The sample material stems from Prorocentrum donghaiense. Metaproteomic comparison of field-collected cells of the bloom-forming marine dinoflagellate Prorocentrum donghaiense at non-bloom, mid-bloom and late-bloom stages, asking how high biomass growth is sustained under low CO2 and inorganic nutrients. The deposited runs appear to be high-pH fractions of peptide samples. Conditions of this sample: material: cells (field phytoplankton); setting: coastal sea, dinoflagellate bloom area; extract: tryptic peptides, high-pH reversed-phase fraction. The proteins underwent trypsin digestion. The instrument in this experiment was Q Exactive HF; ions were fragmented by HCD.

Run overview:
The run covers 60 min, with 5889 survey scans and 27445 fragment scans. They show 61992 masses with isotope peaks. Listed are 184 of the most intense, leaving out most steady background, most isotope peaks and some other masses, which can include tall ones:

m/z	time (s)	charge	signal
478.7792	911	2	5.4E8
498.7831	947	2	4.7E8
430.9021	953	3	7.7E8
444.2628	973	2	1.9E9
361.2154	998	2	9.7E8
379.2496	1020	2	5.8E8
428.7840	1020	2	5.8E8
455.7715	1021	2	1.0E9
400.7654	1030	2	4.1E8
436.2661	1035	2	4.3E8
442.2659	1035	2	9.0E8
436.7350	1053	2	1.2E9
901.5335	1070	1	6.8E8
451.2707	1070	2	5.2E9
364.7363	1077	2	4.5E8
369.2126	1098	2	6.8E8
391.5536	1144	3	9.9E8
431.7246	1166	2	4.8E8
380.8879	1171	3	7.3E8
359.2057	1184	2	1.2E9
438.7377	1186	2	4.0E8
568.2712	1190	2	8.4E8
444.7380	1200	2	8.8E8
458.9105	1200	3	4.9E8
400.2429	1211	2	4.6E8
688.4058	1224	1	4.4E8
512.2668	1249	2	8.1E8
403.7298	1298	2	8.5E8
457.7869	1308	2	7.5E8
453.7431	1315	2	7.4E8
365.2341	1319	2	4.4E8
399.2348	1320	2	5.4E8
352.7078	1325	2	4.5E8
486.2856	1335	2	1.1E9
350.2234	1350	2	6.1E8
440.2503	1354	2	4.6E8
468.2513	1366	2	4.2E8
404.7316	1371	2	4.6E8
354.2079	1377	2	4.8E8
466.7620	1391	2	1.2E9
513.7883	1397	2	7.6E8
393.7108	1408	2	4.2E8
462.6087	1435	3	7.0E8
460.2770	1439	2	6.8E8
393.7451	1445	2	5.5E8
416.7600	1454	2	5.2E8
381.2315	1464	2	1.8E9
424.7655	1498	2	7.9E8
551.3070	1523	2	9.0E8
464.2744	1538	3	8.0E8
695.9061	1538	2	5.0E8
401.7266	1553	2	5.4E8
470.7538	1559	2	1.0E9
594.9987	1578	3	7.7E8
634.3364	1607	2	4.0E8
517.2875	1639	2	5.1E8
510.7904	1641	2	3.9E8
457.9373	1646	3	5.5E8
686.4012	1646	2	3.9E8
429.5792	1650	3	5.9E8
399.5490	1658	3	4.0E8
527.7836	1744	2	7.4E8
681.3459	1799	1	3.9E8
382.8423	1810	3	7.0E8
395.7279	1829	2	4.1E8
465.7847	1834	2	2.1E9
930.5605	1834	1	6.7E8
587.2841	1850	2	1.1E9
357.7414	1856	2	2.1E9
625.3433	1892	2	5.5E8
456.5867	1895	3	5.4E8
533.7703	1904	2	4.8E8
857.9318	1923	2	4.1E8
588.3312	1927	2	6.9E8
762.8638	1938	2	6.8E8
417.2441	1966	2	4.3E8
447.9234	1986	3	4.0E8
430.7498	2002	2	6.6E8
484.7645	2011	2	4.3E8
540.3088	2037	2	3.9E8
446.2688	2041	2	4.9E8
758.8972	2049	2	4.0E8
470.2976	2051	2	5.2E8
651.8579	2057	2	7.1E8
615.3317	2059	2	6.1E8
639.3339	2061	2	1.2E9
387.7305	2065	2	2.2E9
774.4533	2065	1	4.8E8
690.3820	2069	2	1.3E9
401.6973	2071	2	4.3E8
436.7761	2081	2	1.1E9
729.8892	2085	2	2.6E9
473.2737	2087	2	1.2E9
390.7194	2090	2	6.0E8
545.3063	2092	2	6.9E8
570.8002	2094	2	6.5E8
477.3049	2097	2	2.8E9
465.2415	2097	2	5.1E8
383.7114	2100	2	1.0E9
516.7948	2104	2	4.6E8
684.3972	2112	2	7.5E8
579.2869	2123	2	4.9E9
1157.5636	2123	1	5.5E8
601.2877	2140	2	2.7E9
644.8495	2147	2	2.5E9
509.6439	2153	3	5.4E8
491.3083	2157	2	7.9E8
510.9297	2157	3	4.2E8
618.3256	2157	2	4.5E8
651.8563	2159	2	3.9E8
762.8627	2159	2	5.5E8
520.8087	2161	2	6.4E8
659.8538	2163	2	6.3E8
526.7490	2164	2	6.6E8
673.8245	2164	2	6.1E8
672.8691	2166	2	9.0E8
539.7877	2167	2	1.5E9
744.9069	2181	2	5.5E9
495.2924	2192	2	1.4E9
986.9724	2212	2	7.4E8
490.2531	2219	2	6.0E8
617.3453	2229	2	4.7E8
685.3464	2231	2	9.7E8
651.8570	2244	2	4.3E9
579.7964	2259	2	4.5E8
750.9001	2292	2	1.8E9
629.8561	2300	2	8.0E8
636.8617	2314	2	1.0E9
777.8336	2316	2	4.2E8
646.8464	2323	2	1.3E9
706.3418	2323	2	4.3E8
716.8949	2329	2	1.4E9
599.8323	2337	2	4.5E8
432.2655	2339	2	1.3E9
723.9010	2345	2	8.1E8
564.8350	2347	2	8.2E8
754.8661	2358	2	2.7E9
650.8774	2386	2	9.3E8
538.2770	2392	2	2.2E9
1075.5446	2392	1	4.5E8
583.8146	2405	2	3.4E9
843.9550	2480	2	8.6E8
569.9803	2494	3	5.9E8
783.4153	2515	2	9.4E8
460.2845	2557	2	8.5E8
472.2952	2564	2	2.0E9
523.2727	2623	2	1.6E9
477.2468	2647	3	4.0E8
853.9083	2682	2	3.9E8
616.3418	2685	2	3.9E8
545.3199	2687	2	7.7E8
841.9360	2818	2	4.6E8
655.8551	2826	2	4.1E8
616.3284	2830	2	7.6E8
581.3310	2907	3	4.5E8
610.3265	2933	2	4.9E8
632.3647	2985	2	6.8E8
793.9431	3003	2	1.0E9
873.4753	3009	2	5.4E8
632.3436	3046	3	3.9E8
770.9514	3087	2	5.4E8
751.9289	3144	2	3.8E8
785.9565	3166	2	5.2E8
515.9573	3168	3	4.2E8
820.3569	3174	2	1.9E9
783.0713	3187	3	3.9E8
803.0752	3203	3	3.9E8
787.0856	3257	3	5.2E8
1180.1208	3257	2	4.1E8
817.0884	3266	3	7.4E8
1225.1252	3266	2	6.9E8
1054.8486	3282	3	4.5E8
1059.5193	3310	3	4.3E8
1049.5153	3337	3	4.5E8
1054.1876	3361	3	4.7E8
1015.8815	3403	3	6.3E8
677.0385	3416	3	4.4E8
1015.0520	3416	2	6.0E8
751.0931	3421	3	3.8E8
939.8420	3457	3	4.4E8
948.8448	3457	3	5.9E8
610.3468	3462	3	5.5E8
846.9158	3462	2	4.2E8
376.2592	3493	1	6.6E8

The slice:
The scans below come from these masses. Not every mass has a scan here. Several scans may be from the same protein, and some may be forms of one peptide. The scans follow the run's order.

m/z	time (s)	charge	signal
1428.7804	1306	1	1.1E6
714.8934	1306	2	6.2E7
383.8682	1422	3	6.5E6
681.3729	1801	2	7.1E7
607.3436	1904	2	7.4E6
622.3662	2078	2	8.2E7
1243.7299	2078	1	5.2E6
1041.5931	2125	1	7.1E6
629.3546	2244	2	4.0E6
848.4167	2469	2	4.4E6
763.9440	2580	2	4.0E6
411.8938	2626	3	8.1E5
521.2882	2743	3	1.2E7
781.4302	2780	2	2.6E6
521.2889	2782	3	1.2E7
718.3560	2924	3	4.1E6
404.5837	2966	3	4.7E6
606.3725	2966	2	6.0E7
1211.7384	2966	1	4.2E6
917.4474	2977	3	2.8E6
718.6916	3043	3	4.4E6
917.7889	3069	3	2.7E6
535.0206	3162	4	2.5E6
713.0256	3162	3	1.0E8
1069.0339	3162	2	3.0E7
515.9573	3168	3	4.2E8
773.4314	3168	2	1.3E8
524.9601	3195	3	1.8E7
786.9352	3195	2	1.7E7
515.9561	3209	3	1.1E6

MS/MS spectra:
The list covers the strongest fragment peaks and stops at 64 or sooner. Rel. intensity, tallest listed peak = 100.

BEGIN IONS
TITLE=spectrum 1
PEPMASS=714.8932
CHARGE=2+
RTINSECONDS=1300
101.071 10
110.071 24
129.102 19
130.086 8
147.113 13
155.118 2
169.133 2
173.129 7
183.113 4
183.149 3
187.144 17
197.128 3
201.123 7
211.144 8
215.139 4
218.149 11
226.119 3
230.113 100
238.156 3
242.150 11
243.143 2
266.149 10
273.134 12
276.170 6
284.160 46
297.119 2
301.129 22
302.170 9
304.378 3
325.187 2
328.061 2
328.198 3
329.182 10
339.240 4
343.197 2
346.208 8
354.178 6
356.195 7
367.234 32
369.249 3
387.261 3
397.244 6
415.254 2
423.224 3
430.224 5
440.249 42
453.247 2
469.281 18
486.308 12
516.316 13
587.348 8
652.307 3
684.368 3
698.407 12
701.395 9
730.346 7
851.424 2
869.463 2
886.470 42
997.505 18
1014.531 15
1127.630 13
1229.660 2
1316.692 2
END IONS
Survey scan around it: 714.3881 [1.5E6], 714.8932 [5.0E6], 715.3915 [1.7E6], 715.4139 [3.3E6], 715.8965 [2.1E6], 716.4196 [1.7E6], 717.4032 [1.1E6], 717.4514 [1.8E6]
ID: ISTLQGQNAGLQAK, 99%
From: Uncharacterized protein (PCOR1329_LOCUS23340, A0ABN9RVA1, Prorocentrum cordatum)
Assigned peaks: b3-H2O 284.160, y9 886.470, y1-H2O 129.102, y10-NH3 997.505, y10 1014.531, y1 147.113, y5 516.316, y2 218.149, internal-AGL 242.150, imm(Q) 101.071, y3-NH3 329.182, y7 701.395, b3 302.170, y1-NH3 130.086, y6 587.348, y3 346.208, b2 201.123, a2 173.129, internal-NAGL 356.195, b4-H2O 397.244, b2-H2O 183.113, a4 387.261, y3-H2O 328.198, y7-NH3 684.368, b4 415.254, internal-TLQ 343.197, internal-TLQ-H2O 325.187

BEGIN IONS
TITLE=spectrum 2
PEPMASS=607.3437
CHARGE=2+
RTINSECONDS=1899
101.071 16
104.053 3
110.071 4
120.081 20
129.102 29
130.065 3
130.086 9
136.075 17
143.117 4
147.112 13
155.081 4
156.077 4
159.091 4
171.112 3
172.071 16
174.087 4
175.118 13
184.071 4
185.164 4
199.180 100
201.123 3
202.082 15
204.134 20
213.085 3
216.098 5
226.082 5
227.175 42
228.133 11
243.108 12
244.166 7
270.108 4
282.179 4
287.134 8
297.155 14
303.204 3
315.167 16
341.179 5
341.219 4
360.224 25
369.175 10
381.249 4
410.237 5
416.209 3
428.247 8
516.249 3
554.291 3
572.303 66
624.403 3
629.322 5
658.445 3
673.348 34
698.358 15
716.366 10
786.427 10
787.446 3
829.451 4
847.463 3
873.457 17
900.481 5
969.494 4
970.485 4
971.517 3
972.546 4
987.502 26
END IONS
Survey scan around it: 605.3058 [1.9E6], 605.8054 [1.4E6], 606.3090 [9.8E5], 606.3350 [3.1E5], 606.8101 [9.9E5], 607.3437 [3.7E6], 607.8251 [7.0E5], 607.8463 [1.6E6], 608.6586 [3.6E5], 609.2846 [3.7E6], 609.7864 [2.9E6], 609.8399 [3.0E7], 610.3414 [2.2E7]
ID: LLNSLTPDGVGK, 99%
From: SPX domain-containing protein (PCOR1329_LOCUS53662, A0ABN9V3X8, Prorocentrum cordatum)
Assigned peaks: a2 199.180, y6 572.303, b2 227.175, y7 673.348, y1-H2O 129.102, y10 987.502, y4 360.224, y2 204.134, y9 873.457, internal-LNS 315.167, internal-NS 202.082, internal-LNS-H2O 297.155, y1 147.112, internal-LN 228.133, internal-PDGV 369.175, y8 786.427, y1-NH3 130.086, b4 428.247, b4-H2O 410.237, internal-NS-H2O 184.071, y10-H2O 969.494, internal-NS-CO 174.087, y10-NH3 970.485, b3 341.219, internal-PDG 270.108, internal-SL 201.123, y3 303.204, internal-NSLT 416.209, y6-H2O 554.291, internal-PD 213.085

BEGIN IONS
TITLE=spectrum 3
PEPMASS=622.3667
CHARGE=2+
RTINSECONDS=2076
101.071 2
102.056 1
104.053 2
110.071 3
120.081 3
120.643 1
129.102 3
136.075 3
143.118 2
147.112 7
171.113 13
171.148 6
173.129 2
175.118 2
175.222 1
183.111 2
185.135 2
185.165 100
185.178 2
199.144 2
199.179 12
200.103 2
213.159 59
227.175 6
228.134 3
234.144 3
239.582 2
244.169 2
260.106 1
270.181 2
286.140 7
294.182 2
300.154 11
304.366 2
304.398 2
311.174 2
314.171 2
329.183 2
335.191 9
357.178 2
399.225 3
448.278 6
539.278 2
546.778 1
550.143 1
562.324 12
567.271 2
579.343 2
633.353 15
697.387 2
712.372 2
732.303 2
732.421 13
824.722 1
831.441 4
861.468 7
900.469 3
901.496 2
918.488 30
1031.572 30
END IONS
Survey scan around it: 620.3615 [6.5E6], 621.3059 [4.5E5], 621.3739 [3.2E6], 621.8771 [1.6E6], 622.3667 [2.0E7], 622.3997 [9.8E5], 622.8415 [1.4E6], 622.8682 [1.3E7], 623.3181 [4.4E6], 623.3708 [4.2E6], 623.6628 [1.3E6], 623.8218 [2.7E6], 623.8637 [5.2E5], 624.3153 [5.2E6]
ID: VIIGEVANLTSK, 99%
From: Uncharacterized protein (PCOR1329_LOCUS23340, A0ABN9RVA1, Prorocentrum cordatum)
Assigned peaks: a2 185.165, b2 213.159, y9 918.488, y10 1031.572, y6 633.353, internal-IG 171.113, y7 732.421, y5 562.324, internal-II-CO 199.179, internal-IGE 300.154, y3 335.191, y1 147.112, internal-GEV 286.140, y8 861.468, y4 448.278, internal-II 227.175, internal-NL 228.134, y2 234.144, y1-H2O 129.102, y9-H2O 900.469, internal-IGEV 399.225, internal-GEVA 357.178, internal-IG-CO 143.118, internal-NLT 329.183, imm(E) 102.056

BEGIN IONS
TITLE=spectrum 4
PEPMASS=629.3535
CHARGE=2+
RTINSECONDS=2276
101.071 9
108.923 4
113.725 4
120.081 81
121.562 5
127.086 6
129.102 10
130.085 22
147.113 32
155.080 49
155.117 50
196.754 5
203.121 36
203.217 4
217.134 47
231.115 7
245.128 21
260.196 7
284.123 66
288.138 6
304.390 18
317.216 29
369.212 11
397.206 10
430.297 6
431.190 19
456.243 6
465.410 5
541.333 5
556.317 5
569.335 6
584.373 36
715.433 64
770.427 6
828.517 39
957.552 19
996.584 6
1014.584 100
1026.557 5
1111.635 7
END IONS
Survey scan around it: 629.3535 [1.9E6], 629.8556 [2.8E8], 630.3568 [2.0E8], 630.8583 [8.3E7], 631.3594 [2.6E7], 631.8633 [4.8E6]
ID: KN[Deamidated]GLERGANGLK, 85% or KNGLERGANGLK selected as M+1, 5%
From: pyruvate, water dikinase (PCOR1329_LOCUS41123, A0ABN9TR41, Prorocentrum cordatum)
Assigned peaks (top candidate): y10 1014.584, b3-NH3 284.123, y7 715.433, y1 147.113, y3 317.216, y1-NH3 130.085, y9 957.552, y1-H2O 129.102, b4-NH3 397.206, y2 260.196

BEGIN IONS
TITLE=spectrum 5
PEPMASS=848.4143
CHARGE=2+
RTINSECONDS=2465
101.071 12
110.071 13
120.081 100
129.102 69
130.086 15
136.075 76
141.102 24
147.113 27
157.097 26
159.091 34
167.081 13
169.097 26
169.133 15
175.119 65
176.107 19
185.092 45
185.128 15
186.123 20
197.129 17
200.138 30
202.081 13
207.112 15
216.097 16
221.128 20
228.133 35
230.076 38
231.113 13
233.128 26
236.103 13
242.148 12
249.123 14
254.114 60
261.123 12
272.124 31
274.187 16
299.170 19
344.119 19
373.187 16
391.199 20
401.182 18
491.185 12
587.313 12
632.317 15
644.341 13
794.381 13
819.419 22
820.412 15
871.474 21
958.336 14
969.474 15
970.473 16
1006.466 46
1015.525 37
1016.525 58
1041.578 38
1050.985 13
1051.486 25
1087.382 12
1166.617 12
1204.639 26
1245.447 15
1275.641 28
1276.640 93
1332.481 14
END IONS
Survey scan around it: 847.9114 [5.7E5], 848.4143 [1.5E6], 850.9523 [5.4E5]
ID: NDNFYGLNLNAAVNR selected as M+1, 99%
From: type I protein arginine methyltransferase (PCOR1329_LOCUS33849, A0ABN9SZ22, Prorocentrum cordatum)
Assigned peaks: imm(F) 120.081, imm(Y) 136.075, y1 175.119, y10 1041.578, b2 230.076, y11 1204.639, b9 1051.486, y8 871.474, internal-LNA 299.170, b3 344.119, a2 202.081, y6 644.341, internal-AAV 242.148, b4 491.185

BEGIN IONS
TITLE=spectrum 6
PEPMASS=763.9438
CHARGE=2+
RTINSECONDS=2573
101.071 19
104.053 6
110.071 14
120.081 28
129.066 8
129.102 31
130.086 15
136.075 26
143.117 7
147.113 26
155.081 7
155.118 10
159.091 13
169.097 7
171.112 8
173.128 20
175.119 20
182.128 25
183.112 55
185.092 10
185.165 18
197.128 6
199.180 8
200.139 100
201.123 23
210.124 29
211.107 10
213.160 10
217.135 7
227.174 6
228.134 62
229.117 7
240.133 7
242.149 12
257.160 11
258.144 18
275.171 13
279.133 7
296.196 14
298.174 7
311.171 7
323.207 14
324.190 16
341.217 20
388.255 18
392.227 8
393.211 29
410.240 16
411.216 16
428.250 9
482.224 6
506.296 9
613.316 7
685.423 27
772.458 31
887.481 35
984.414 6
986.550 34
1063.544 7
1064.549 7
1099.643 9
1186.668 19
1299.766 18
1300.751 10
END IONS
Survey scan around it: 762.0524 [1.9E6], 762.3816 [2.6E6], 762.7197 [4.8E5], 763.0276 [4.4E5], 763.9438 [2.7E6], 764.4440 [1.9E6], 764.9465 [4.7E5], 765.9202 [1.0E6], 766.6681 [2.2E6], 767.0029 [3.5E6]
ID: QVLSLVDSPSLLQK, 99%
From: Aminotransferase class I/classII large domain-containing protein (PCOR1329_LOCUS62381, A0ABN9VYG7, Prorocentrum cordatum)
Assigned peaks: a2 200.139, b2 228.134, internal-LS-H2O 183.112, y8 887.481, y9 986.550, y1-H2O 129.102, y7 772.458, b2-H2O 210.124, y6 685.423, y1 147.113, internal-LS 201.123, internal-LS-CO 173.128, b3 341.217, a1 101.071, y11 1186.668, y3 388.255, internal-VL-CO 185.165, y2-NH3 258.144, b3-NH3 324.190, b4-H2O 410.240, y1-NH3 130.086, b3-H2O 323.207, y2 275.171, internal-LQ 242.149, y2-H2O 257.160, internal-SP 185.092, internal-VL 213.160, b2-NH3 211.107, y10 1099.643, b4 428.250, internal-LL-CO 199.180, internal-PSL 298.174, internal-LL 227.174

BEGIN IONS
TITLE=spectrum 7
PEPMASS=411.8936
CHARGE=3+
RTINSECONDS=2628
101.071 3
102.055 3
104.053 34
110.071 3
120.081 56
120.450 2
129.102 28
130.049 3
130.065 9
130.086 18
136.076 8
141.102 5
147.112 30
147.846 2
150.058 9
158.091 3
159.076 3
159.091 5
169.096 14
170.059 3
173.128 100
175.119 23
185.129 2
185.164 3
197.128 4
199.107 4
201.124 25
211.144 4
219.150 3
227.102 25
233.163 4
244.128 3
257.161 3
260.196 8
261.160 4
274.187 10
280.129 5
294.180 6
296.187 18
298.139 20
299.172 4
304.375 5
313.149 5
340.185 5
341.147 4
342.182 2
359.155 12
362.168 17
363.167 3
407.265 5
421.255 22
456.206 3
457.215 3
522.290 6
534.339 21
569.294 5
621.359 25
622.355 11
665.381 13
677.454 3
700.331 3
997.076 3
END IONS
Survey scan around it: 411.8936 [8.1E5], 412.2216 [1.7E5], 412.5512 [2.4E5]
ID: KDDPLMLFVR, 99%
From: Translocation protein SEC62 (PCOR1329_LOCUS30172, A0ABN9SJL3, Prorocentrum cordatum)
Assigned peaks: imm(F) 120.081, imm(M) 104.053, b2-NH3 227.102, y1 175.119, y3 421.255, y4 534.339, y5 665.381, b3 359.155, y2 274.187, b5 569.294, b3-H2O 341.147, b4 456.206, b2 244.128, y2-NH3 257.161, b6 700.331, y1-NH3 158.091, internal-PLM 342.182

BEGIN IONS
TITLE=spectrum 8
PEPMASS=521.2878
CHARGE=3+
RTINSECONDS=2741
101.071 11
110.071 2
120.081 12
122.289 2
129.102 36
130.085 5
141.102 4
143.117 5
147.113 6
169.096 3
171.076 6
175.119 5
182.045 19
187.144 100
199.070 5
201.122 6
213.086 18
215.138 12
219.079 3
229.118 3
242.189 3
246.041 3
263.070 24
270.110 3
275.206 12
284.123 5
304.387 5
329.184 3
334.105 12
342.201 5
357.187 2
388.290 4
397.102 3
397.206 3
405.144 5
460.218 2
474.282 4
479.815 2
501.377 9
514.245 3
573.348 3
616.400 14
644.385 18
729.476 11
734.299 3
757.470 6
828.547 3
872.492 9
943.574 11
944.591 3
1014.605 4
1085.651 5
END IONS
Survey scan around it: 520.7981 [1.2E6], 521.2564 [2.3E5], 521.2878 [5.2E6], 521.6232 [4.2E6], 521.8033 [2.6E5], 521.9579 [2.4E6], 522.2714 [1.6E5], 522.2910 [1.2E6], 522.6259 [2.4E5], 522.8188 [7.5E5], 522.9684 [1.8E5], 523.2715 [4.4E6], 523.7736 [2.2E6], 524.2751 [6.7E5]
ID: TLDM[Oxidation]AADVLDILKK, 99%
From: pyruvate, water dikinase (PCOR1329_LOCUS41123, A0ABN9TR41, Prorocentrum cordatum)
Assigned peaks: a2 187.144, y1-H2O 129.102, internal-DM[Oxidation] 263.070, y5 616.400, b2 215.138, y2 275.206, internal-DM[Oxidation]A 334.105, y8 943.574, y6 729.476, y4 501.377, internal-LD-CO 201.122, y1 147.113, internal-LDI 342.201, y10 1085.651, y1-NH3 130.085, internal-DM[Oxidation]AA 405.144, y3 388.290, y9 1014.605, internal-LD 229.118, b7 734.299, y7 828.547, internal-M[Oxidation]A 219.079

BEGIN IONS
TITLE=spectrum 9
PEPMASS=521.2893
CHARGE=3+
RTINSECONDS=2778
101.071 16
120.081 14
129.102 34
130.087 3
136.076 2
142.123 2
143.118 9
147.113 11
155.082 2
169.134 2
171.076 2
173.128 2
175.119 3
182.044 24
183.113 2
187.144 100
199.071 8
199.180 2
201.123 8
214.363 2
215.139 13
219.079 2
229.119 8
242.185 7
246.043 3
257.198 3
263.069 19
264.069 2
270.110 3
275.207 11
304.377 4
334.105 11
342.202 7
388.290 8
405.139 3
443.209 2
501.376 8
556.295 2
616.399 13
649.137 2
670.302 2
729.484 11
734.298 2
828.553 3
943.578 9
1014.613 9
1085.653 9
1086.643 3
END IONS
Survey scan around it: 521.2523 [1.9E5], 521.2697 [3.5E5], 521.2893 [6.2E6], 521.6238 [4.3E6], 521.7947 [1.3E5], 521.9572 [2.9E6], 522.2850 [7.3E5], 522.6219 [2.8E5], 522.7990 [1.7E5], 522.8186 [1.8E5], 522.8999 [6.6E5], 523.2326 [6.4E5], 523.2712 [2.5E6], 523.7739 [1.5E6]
The same precursor as scan 8. Shared peaks include that scan's y3, y4, y5, y6, y7, y8, y9 and y10.
ID: TLDM[Oxidation]AADVLDILKK, 99%
From: pyruvate, water dikinase (PCOR1329_LOCUS41123, A0ABN9TR41, Prorocentrum cordatum)
Assigned peaks: a2 187.144, y1-H2O 129.102, internal-DM[Oxidation] 263.069, b2 215.139, y5 616.399, y6 729.484, internal-DM[Oxidation]A 334.105, y2 275.207, y1 147.113, y8 943.578, y9 1014.613, y10 1085.653, y3 388.290, y4 501.376, internal-LD-CO 201.123, internal-LD 229.119, internal-LK 242.185, internal-LDI 342.202, y1-NH3 130.087, y7 828.553, y2-H2O 257.198, b7 734.298, internal-DVLD 443.209, b7-CH4SO 670.302, internal-M[Oxidation]A 219.079

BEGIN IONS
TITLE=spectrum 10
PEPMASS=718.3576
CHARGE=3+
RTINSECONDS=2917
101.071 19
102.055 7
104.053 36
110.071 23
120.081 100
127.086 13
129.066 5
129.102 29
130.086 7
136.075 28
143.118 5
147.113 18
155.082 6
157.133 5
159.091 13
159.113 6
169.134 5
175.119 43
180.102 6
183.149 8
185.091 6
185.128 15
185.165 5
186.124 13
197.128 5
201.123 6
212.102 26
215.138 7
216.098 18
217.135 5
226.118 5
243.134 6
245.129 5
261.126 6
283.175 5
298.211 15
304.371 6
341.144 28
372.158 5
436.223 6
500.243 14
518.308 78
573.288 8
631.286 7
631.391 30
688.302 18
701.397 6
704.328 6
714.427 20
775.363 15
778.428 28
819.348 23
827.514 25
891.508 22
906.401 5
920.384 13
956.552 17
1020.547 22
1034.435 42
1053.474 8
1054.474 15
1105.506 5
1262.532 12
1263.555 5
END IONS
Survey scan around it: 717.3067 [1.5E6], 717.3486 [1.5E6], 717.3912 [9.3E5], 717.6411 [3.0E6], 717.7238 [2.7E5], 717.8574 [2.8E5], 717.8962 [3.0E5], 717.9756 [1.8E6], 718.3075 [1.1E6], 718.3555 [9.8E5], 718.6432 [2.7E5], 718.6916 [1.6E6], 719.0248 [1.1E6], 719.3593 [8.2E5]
ID: VREDMGMTNVELM[Oxidation]IPFVR, 99%
From: pyruvate, water dikinase (PCOR1329_LOCUS41123, A0ABN9TR41, Prorocentrum cordatum)
Assigned peaks: b2-NH3^2 120.081, y4 518.308, y1 175.119, b9 1034.435, imm(M) 104.053, y5 631.391, y6 778.428, y7-CH4SO 827.514, b7 819.348, y7 891.508, y8 1020.547, y6-CH4SO 714.427, internal-TN 216.098, b6 688.302, y8-CH4SO 956.552, b4 500.243, b8 920.384, b11 1262.532, b5 631.286, internal-EL-CO 215.138, imm(E) 102.055, internal-LM[Oxidation] 261.126, internal-EL 243.134, internal-PF 245.129

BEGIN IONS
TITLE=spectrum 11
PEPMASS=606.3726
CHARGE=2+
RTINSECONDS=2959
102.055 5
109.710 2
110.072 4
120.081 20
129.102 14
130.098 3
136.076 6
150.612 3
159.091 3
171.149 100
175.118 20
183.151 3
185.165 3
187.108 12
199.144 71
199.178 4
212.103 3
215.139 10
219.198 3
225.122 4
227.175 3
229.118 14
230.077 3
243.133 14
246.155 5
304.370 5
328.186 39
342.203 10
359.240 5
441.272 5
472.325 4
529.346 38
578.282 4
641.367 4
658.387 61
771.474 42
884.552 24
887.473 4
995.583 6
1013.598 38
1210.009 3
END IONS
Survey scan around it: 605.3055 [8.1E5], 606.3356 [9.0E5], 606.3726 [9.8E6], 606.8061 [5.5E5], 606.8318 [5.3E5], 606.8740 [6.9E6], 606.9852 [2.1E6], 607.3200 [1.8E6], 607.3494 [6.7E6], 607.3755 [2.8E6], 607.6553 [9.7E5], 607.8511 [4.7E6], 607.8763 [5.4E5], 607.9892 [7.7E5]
ID: VVELIEGLLAR, 99%
From: Uncharacterized protein (PCOR1329_LOCUS26182, A0ABN9S5G0, Prorocentrum cordatum)
Assigned peaks: a2 171.149, b2 199.144, y6 658.387, y7 771.474, b3 328.186, y9 1013.598, y5 529.346, y8 884.552, y1 175.118, internal-VE 229.118, internal-EL 243.133, internal-EL-CO 215.139, internal-VEL 342.203, y9-H2O 995.583, y2 246.155, imm(E) 102.055, b4 441.272, y3 359.240, y4 472.325, y6-NH3 641.367, internal-EL-H2O 225.122, internal-LI 227.175

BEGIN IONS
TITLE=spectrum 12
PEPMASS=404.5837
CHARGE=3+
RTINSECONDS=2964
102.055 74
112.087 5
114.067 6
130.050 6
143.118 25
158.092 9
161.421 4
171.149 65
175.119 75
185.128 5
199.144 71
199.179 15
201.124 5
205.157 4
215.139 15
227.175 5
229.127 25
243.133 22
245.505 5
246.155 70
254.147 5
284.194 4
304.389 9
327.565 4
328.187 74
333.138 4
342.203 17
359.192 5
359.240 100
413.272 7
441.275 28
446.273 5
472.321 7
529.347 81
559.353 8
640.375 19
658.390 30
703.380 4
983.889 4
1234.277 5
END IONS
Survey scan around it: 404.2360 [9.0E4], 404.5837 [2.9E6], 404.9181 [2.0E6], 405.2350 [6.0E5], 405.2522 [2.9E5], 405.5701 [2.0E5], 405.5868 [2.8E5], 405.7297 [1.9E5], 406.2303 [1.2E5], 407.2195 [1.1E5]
The same neutral mass as scan 11, at another charge and at about the same time. Recurring here: that scan's b3, b4, y1, y2, y3, y4, y5 and y6.
ID: VVELIEGLLAR, 99%
From: Uncharacterized protein (PCOR1329_LOCUS26182, A0ABN9S5G0, Prorocentrum cordatum)
Assigned peaks: y3 359.240, y5 529.347, y1 175.119, imm(E) 102.055, b3 328.187, b2 199.144, y2 246.155, a2 171.149, y6 658.390, b4 441.275, y2-NH3 229.127, internal-EL 243.133, y6-H2O 640.375, internal-VEL 342.203, internal-EL-CO 215.139, internal-LI-CO 199.179, y1-NH3 158.092, y4 472.321, a4 413.272, internal-LI 227.175, imm(R-NH3) 112.087, internal-LA 185.128, internal-GLL 284.194

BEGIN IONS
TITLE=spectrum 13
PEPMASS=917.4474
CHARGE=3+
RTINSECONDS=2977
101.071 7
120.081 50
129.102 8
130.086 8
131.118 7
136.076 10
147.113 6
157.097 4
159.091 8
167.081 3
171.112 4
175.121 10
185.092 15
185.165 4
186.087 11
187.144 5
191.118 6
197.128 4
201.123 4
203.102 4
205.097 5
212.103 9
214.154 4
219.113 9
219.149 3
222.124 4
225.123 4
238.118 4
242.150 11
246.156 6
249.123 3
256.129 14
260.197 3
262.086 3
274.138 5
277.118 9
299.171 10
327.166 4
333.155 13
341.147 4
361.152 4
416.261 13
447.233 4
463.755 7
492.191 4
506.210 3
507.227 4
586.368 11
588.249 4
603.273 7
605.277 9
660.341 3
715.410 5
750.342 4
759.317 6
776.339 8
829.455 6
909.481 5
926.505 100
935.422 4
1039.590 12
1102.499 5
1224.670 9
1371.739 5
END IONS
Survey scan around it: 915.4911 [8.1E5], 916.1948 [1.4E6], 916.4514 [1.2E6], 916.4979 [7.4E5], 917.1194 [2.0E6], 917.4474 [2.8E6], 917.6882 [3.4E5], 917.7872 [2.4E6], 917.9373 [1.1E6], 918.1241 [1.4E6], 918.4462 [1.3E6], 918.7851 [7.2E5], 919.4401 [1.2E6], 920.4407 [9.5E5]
ID: IMM[Oxidation]NVGNPSAAFEFGQIPNEGIGLAR selected as M+1, 55% or IM[Oxidation]MNVGNPSAAFEFGQIPNEGIGLAR selected as M+1, 30% or another sequence or form, 15%
From: pyruvate, water dikinase (PCOR1329_LOCUS41123, A0ABN9TR41, Prorocentrum cordatum)
Assigned peaks (top candidate): y9 926.505, imm(F) 120.081, internal-PS 185.092, internal-PSA 256.129, y4 416.261, internal-FGQ 333.155, y10 1039.590, internal-QI 242.150, y6 586.368, internal-GQ 186.087, internal-GQI 299.171, y1 175.121, y12 1224.670, internal-AF 219.113, internal-NP 212.103, b5 605.277, internal-FE 277.118, b7 776.339, internal-VG-CO 129.102, y9^2 463.755, imm(Q) 101.071, internal-PSAAFE 603.273, internal-AF-CO 191.118, b7-NH3 759.317, y2 246.156, y8 829.455, y13 1371.739, y9-NH3 909.481, b11 1102.499, y7 715.410, internal-FG 205.097, internal-PNE 341.147, internal-MM[Oxidation]NV 492.191, internal-PSAA 327.166, internal-VG 157.097, internal-PSA-H2O 238.118, b5-NH3 588.249, internal-M[Oxidation]NV 361.152, internal-QI-CO 214.154, internal-GI 171.112, b4 506.210, internal-FE-CO 249.123, internal-PS-H2O 167.081, internal-M[Oxidation]N 262.086

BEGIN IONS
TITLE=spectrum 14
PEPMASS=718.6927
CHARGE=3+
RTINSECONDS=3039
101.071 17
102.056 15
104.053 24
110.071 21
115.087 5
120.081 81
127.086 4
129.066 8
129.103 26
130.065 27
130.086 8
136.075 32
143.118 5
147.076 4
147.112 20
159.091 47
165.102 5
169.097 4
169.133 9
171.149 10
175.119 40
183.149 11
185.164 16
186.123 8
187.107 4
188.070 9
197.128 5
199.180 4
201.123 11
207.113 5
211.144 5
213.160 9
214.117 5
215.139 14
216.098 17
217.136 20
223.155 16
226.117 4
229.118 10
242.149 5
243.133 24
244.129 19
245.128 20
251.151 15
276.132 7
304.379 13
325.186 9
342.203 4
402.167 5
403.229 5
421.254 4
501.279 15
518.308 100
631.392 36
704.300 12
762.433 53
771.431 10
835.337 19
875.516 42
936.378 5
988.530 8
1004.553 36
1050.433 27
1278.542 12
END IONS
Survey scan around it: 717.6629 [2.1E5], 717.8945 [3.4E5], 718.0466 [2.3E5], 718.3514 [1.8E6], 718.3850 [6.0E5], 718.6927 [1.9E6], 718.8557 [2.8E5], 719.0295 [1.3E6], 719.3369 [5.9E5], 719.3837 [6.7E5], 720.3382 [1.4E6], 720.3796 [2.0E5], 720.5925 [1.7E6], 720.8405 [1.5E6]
ID: VREDM[Oxidation]GMTNVELMIPFVR selected as M+1, 95%
From: pyruvate, water dikinase (PCOR1329_LOCUS41123, A0ABN9TR41, Prorocentrum cordatum)
Assigned peaks: y4 518.308, b2-NH3^2 120.081, y6 762.433, y7 875.516, y1 175.119, y8 1004.553, y5 631.392, b9 1050.433, imm(M) 104.053, internal-EL 243.133, internal-PF 245.128, b7 835.337, internal-TN 216.098, y4-NH3 501.279, imm(E) 102.056, internal-EL-CO 215.139, b6 704.300, b11 1278.542, internal-VE-CO 201.123, internal-IP-CO 183.149, internal-VE 229.118, internal-NV-CO 186.123, internal-NV 214.117, internal-IP 211.144, internal-VEL 342.203, y3 421.254

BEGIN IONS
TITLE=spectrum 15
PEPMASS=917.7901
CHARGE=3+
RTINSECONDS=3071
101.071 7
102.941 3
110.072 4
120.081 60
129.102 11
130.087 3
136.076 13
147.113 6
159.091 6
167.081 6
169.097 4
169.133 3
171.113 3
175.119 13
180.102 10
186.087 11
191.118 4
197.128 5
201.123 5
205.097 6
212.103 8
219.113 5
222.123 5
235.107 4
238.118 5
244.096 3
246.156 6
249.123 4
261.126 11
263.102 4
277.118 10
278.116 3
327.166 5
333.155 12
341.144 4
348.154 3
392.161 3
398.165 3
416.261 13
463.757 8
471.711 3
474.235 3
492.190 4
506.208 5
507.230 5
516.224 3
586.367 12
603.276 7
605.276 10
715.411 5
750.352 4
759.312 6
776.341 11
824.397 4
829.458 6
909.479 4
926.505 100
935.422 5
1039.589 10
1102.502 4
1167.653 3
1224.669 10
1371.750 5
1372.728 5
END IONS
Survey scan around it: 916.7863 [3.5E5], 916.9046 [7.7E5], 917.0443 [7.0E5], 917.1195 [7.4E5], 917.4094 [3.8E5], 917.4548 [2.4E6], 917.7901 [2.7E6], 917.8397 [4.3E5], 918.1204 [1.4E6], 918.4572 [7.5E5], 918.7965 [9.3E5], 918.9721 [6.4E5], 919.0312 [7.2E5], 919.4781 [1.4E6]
ID: IM[Oxidation]MNVGNPSAAFEFGQIPNEGIGLAR selected as M+2, 95%
From: pyruvate, water dikinase (PCOR1329_LOCUS41123, A0ABN9TR41, Prorocentrum cordatum)
Assigned peaks: y9 926.505, imm(F) 120.081, y1 175.119, y4 416.261, y6 586.367, internal-FGQ 333.155, b2 261.126, b7 776.341, internal-GQ 186.087, y10 1039.589, b5 605.276, internal-FE 277.118, y12 1224.669, internal-NP 212.103, y9^2 463.757, internal-PSAAFE 603.276, imm(Q) 101.071, y8 829.458, y2 246.156, b7-NH3 759.312, internal-FG 205.097, y13 1371.750, internal-AF 219.113, b2-CH4SO 197.128, y7 715.411, internal-PSAA 327.166, b4 506.208, internal-PNE 341.144, y9-NH3 909.479, internal-FE-CO 249.123, internal-AF-CO 191.118, b11 1102.502, internal-PSAAF 474.235, y11 1167.653, internal-AFE 348.154, internal-PNEG 398.165, internal-GI 171.113

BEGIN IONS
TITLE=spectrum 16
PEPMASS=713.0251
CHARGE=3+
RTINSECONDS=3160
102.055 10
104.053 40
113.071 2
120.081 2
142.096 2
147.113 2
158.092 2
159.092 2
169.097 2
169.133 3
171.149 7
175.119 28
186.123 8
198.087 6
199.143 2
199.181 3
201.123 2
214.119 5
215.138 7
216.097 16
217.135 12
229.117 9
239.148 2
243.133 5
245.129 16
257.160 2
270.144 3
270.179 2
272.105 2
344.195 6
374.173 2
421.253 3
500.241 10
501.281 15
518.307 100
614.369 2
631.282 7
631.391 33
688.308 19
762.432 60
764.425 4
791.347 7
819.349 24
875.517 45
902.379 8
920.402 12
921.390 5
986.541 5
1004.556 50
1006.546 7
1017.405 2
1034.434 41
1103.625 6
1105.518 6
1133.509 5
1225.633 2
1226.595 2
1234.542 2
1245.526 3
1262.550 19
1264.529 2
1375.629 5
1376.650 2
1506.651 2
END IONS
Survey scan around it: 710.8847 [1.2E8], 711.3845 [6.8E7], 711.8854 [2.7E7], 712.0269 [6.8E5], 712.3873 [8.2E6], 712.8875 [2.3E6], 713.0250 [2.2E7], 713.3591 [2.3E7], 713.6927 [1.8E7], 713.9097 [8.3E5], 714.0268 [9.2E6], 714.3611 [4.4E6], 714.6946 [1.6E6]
Relative to scan 10, this peptide measures about 16.00 Da lighter. Shared peaks include that scan's b6, b7, b8, b9, b11, y1, y4 and y5. Moved by the same mass: scan 10's y6 to 762.432, y7 to 875.517, y8 to 1004.556.
ID: VREDMGMTNVELMIPFVR, 99%
From: pyruvate, water dikinase (PCOR1329_LOCUS41123, A0ABN9TR41, Prorocentrum cordatum)
Assigned peaks: y4 518.307, y6 762.432, y8 1004.556, y7 875.517, b9 1034.434, imm(M) 104.053, y5 631.391, y1 175.119, b7 819.349, b6 688.308, b11 1262.550, internal-TN 216.097, internal-LM 245.129, y4-NH3 501.281, b8 920.402, internal-LM-CO 217.135, b4 500.241, imm(E) 102.055, internal-VE 229.117, internal-NV-CO 186.123, b8-H2O 902.379, internal-EL-CO 215.138, b5 631.282, a7 791.347, y9 1103.625, internal-PFV 344.195, internal-TN-H2O 198.087, y8-H2O 986.541, internal-EL 243.133, b10 1133.509, internal-NV 214.119, b12 1375.629, y3 421.253, b11-NH3 1245.526, b2-NH3^2 120.081, internal-ELM 374.173, y5-NH3 614.369, y2-NH3 257.160, y1-NH3 158.092, b2-NH3 239.148, b9-NH3 1017.405, internal-VE-CO 201.123

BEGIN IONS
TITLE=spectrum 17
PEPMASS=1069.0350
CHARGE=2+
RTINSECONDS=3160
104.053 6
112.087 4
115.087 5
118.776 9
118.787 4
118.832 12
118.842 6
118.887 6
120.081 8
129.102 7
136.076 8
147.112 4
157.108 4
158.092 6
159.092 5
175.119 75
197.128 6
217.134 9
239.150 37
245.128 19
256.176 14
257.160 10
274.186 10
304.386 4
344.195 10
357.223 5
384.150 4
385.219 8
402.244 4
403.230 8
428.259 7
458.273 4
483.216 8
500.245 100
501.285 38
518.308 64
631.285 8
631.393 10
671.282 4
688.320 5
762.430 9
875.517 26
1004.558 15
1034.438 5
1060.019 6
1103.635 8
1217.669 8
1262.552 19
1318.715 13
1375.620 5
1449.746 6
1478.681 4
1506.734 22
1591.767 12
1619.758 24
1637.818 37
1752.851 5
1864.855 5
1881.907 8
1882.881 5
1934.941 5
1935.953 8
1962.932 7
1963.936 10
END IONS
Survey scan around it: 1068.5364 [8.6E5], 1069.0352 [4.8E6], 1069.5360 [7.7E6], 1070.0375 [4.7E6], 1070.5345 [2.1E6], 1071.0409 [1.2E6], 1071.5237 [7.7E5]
Same neutral mass as scan 16, at another charge and at about the same time. The peaks in common include that scan's b12, y1, y4, y5, y6, y7, y8 and y9.
ID: VREDMGMTNVELMIPFVR, 99%
From: pyruvate, water dikinase (PCOR1329_LOCUS41123, A0ABN9TR41, Prorocentrum cordatum)
Assigned peaks: b4 500.245, y1 175.119, y4 518.308, y4-NH3 501.285, y14 1637.818, b2-NH3 239.150, y7 875.517, b14 1619.758, b11 1262.552, internal-PF 245.128, y8 1004.558, b2 256.176, y11 1318.715, a14 1591.767, internal-PFV 344.195, y5 631.393, y2 274.186, y2-NH3 257.160, b17 13C 1963.936, internal-PF-CO 217.134, y6 762.430, b4-NH3 483.216, b3 385.219, b5 631.285, y9 1103.635, imm(F) 120.081, y10 1217.669, a17 13C 1935.953, b17 1962.932, p-H2O^2 1060.019, imm(M) 104.053, y1-NH3 158.092, y12 1449.746, y15 1752.851, a3 357.223, b12 1375.620, y16-NH3 1864.855, b9 1034.438, a17 1934.941, y1-H2O 157.108, imm(R-NH3) 112.087, b6-NH3 671.282

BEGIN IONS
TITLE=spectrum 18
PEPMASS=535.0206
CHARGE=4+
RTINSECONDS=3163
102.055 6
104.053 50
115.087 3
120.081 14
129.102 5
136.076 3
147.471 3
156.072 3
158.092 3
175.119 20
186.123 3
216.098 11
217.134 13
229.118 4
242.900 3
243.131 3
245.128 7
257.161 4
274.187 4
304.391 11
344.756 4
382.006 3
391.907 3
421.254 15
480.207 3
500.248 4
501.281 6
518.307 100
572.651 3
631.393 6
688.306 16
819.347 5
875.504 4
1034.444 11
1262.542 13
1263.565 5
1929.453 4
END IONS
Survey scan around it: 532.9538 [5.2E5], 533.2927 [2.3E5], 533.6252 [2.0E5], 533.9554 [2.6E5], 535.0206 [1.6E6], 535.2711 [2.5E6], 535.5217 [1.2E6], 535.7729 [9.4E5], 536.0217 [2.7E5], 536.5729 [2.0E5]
The same neutral mass as scan 16, at another charge and at about the same time. Shared peaks include scan 16's b7, b9, b11, y1, y3, y4, y5 and y7.
ID: VREDMGMTNVELMIPFVR, 99%
From: pyruvate, water dikinase (PCOR1329_LOCUS41123, A0ABN9TR41, Prorocentrum cordatum)
Assigned peaks: y4 518.307, imm(M) 104.053, y1 175.119, b6 688.306, y3 421.254, b2-NH3^2 120.081, internal-PF-CO 217.134, b11 1262.542, internal-TN 216.098, b9 1034.444, internal-PF 245.128, imm(E) 102.055, y4-NH3 501.281, y5 631.393, b7 819.347, internal-VE 229.118, y2 274.187, y2-NH3 257.161, b4 500.248, y7 875.504, y1-NH3 158.092, internal-EL 243.131

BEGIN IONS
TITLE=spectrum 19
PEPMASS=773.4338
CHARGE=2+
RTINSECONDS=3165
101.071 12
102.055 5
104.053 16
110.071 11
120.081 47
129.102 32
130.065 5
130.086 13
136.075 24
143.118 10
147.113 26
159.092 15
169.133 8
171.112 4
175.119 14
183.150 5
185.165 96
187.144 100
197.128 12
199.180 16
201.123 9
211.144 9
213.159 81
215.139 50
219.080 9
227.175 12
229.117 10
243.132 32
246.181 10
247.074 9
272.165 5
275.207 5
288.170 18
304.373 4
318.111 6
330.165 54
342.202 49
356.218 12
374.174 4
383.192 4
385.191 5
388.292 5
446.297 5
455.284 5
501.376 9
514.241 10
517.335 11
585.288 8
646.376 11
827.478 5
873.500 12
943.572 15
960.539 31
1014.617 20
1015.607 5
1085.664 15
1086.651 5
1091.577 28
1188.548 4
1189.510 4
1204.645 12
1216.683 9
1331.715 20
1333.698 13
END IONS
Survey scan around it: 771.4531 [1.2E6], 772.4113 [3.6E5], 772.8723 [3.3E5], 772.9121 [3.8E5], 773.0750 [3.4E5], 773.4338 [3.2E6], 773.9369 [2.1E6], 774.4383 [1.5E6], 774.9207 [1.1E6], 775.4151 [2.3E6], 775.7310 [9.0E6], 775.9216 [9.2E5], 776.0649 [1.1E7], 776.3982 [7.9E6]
Compared with scan 8, the neutral mass is about 15.99 Da lighter. Shared peaks include scan 8's b2, y1, y2, y3, y4, y8, y9 and y10.
ID: TLDMAADVLDILKK, 99%
From: pyruvate, water dikinase (PCOR1329_LOCUS41123, A0ABN9TR41, Prorocentrum cordatum)
Assigned peaks: a2 187.144, b3 330.165, b2 215.139, internal-LDI 342.202, y1-H2O 129.102, y1 147.113, y9 1014.617, y12 1331.715, imm(M) 104.053, y10 1085.664, y8 943.572, y1-NH3 130.086, b2-H2O 197.128, y11 1216.683, y4 501.376, internal-DMA 318.111, y2 275.207, y3 388.292, internal-LDIL 455.284

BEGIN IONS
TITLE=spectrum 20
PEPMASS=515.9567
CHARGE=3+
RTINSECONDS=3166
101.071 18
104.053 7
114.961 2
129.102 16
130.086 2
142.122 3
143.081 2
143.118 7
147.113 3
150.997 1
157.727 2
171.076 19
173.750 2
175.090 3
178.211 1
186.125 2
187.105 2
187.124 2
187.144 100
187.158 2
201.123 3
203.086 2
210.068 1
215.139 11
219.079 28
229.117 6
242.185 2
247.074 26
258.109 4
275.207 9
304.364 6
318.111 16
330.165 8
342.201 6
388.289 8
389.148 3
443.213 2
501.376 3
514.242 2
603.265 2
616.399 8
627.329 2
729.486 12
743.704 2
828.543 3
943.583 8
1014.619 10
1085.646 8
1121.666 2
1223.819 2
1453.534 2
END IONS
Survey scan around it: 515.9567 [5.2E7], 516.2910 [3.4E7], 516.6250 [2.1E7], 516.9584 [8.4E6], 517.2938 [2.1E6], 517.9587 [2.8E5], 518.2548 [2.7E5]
Same neutral mass as scan 19, at another charge and at about the same time. The peaks in common include that scan's b3, y1, y2, y3, y4, y8, y9 and y10.
ID: TLDMAADVLDILKK, 99%
From: pyruvate, water dikinase (PCOR1329_LOCUS41123, A0ABN9TR41, Prorocentrum cordatum)
Assigned peaks: a2 187.144, internal-DM-CO 219.079, internal-DM 247.074, y1-H2O 129.102, internal-DMA 318.111, y6 729.486, b2 215.139, y9 1014.619, y2 275.207, y8 943.583, y3 388.289, y5 616.399, y10 1085.646, b3 330.165, imm(M) 104.053, internal-LD 229.117, internal-LDI 342.201, internal-AAD 258.109, y1 147.113, internal-DMAA 389.148, y4 501.376, internal-MA-CO 175.090, internal-LD-CO 201.123, y1-NH3 130.086, internal-LK 242.185, internal-AA 143.081, internal-DVLD 443.213, internal-MA 203.086

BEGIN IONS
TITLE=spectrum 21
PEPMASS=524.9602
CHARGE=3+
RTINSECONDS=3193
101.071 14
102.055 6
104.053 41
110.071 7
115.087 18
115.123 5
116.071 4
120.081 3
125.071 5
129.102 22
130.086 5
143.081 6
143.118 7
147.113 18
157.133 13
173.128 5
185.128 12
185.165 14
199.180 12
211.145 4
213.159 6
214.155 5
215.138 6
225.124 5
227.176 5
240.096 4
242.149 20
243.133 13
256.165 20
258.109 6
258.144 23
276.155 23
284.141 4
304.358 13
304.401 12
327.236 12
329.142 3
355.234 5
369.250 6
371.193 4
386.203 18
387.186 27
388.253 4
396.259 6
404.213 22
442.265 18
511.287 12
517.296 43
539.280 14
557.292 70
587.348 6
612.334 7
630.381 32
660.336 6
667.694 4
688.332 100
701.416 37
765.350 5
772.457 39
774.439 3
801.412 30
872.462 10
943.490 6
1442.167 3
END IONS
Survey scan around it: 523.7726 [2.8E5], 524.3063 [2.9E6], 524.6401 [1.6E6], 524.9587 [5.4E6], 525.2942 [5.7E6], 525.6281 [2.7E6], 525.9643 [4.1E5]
ID: K[Methyl]AIDDMIAALLQEK, 90%
From: Uncharacterized protein (PCOR1329_LOCUS7993, A0ABN9Q5C0, Prorocentrum cordatum)
Assigned peaks: b6 688.332, b5 557.292, y4 517.296, imm(M) 104.053, y7 772.457, y6 701.416, y5 630.381, b7 801.412, y3-NH3 387.186, y2-H2O 258.144, y2 276.155, y1-H2O 129.102, y3 404.213, internal-IAA 256.165, internal-LQ 242.149, y3-H2O 386.203, y1 147.113, b4 442.265, internal-AA-CO 115.087, imm(Q) 101.071, b5-H2O 539.280, internal-AI-CO 157.133, internal-AI 185.128, internal-LL-CO 199.180, b3 327.236, internal-IAAL 369.250, internal-QE 258.109, internal-AA 143.081, imm(E) 102.055, a6 660.336, b9 943.490, b2 214.155, y1-NH3 130.086, internal-LL 227.176, internal-LLQ 355.234, a1 115.123, internal-QE-H2O 240.096, internal-LQE 371.193

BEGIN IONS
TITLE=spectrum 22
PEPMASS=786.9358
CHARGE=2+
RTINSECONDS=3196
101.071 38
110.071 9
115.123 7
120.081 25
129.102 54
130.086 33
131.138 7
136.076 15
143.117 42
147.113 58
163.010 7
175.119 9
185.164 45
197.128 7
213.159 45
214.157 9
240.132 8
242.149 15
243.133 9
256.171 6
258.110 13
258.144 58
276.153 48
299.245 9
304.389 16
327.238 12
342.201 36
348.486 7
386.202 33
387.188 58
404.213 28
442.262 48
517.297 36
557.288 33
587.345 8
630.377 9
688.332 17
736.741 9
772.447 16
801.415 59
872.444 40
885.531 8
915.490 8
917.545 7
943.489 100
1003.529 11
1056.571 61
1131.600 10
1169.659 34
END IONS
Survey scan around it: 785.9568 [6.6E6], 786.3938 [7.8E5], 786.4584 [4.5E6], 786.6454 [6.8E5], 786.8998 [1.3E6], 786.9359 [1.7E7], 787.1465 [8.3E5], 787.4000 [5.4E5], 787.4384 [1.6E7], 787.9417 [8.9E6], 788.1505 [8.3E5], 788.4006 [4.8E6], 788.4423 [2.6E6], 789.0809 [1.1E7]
The same neutral mass as scan 21, in a different charge state and at about the same time. Shared peaks include that scan's b7, b9, y1, y2, y3, y4, y5 and y7.
ID: K[Methyl]AIDDMIAALLQEK, 85% or another sequence or form, 15%
From: Uncharacterized protein (PCOR1329_LOCUS7993, A0ABN9Q5C0, Prorocentrum cordatum)
Assigned peaks: b9 943.489, b10 1056.571, b7 801.415, y3-NH3 387.188, y2-H2O 258.144, y1 147.113, y1-H2O 129.102, y2 276.153, b4 442.262, b8 872.444, imm(Q) 101.071, y4 517.297, b11 1169.659, y3-H2O 386.202, b5 557.288, y1-NH3 130.086, y3 404.213, b6 688.332, y7 772.447, internal-LQ 242.149, b3 327.238, y10 1131.600, a3 299.245, b2 214.157, y5 630.377, a9 915.490, y8 885.531, b2-NH3 197.128, a1 115.123

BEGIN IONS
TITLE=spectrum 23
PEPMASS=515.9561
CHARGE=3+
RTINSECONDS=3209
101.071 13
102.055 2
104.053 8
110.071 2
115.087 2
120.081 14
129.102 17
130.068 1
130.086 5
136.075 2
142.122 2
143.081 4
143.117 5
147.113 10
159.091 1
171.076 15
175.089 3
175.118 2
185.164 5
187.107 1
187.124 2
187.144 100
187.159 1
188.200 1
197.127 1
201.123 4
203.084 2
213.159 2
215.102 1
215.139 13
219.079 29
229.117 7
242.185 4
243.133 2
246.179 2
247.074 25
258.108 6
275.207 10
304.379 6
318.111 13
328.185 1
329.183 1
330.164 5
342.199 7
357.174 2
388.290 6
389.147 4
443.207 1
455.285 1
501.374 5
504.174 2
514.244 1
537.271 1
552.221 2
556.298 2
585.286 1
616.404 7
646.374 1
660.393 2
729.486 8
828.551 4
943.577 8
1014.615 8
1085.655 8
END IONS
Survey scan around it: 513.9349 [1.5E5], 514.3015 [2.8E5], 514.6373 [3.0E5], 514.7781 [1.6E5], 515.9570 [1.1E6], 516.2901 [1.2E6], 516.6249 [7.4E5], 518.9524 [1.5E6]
Same precursor as scan 20. The peaks in common include scan 20's y2, y3, y4, y5, y6, y8, y9 and y10.
ID: TLDMAADVLDILKK, 99%
From: pyruvate, water dikinase (PCOR1329_LOCUS41123, A0ABN9TR41, Prorocentrum cordatum)
Assigned peaks: a2 187.144, internal-DM-CO 219.079, internal-DM 247.074, y1-H2O 129.102, b2 215.139, internal-DMA 318.111, y1 147.113, y2 275.207, y8 943.577, imm(M) 104.053, y10 1085.655, y6 729.486, y9 1014.615, y5 616.404, internal-LDI 342.199, internal-LD 229.117, internal-AAD 258.108, y3 388.290, y1-NH3 130.086, y4 501.374, internal-VL-CO 185.164, b3 330.164, internal-LK 242.185, internal-LD-CO 201.123, y7 828.551, internal-DMAA 389.147, internal-AA 143.081, internal-MA-CO 175.089, internal-VL 213.159, internal-AA-CO 115.087, internal-MA 203.084, internal-AADV 357.174, b2-H2O 197.127, internal-DV-CO 187.107, internal-DV 215.102, internal-LDIL 455.285, internal-DVL 328.185

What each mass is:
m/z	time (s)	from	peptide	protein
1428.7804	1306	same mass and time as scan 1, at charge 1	ISTLQGQNAGLQAK	Uncharacterized protein (A0ABN9RVA1)
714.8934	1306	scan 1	ISTLQGQNAGLQAK	Uncharacterized protein (A0ABN9RVA1)
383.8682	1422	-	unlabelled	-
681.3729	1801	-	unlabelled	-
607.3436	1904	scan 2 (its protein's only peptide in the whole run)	LLNSLTPDGVGK	SPX domain-containing protein (A0ABN9V3X8) (rests on one peptide)
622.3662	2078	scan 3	VIIGEVANLTSK	Uncharacterized protein (A0ABN9RVA1)
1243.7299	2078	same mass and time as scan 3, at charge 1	VIIGEVANLTSK	Uncharacterized protein (A0ABN9RVA1)
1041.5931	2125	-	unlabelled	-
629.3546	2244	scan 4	KN[Deamidated]GLERGANGLK	pyruvate, water dikinase (A0ABN9TR41)
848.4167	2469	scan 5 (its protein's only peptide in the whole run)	NDNFYGLNLNAAVNR selected as M+1	type I protein arginine methyltransferase (A0ABN9SZ22) (rests on one peptide)
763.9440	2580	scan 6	QVLSLVDSPSLLQK	Aminotransferase class I/classII large domain-containing protein (A0ABN9VYG7)
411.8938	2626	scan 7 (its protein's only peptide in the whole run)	KDDPLMLFVR	Translocation protein SEC62 (A0ABN9SJL3) (rests on one peptide)
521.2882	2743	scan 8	TLDM[Oxidation]AADVLDILKK	pyruvate, water dikinase (A0ABN9TR41)
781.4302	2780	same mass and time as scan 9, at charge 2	TLDM[Oxidation]AADVLDILKK	pyruvate, water dikinase (A0ABN9TR41)
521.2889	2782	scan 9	TLDM[Oxidation]AADVLDILKK	pyruvate, water dikinase (A0ABN9TR41)
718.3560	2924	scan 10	VREDMGMTNVELM[Oxidation]IPFVR	pyruvate, water dikinase (A0ABN9TR41)
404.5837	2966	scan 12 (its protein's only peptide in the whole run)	VVELIEGLLAR	Uncharacterized protein (A0ABN9S5G0) (rests on one peptide)
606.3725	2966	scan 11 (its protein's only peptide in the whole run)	VVELIEGLLAR	Uncharacterized protein (A0ABN9S5G0) (rests on one peptide)
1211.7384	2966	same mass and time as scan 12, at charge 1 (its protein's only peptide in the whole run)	VVELIEGLLAR	Uncharacterized protein (A0ABN9S5G0) (rests on one peptide)
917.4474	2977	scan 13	IMM[Oxidation]NVGNPSAAFEFGQIPNEGIGLAR selected as M+1 (site uncertain)	pyruvate, water dikinase (A0ABN9TR41)
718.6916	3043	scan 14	VREDM[Oxidation]GMTNVELMIPFVR selected as M+1	pyruvate, water dikinase (A0ABN9TR41)
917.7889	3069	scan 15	IM[Oxidation]MNVGNPSAAFEFGQIPNEGIGLAR selected as M+2	pyruvate, water dikinase (A0ABN9TR41)
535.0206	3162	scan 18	VREDMGMTNVELMIPFVR	pyruvate, water dikinase (A0ABN9TR41)
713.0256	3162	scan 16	VREDMGMTNVELMIPFVR	pyruvate, water dikinase (A0ABN9TR41)
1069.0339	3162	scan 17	VREDMGMTNVELMIPFVR	pyruvate, water dikinase (A0ABN9TR41)
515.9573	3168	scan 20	TLDMAADVLDILKK	pyruvate, water dikinase (A0ABN9TR41)
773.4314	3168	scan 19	TLDMAADVLDILKK	pyruvate, water dikinase (A0ABN9TR41)
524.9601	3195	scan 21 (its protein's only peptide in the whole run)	K[Methyl]AIDDMIAALLQEK	Uncharacterized protein (A0ABN9Q5C0) (rests on one peptide)
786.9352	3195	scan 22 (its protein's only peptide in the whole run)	K[Methyl]AIDDMIAALLQEK	Uncharacterized protein (A0ABN9Q5C0) (rests on one peptide)
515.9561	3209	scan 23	TLDMAADVLDILKK	pyruvate, water dikinase (A0ABN9TR41)

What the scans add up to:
- Scans 1 and 3: 2 peptides of Uncharacterized protein (PCOR1329_LOCUS23340, A0ABN9RVA1, Prorocentrum cordatum). These scans cover residues 245-256 and 453-466 of its 681 residues.
- Scans 4, 8, 9, 10, 13, 14, 15, 16, 17, 18, 19, 20 and 23: 4 peptides of pyruvate, water dikinase (PCOR1329_LOCUS41123, A0ABN9TR41, Prorocentrum cordatum). These scans cover residues 619-644 and 765-807 of its 926 residues.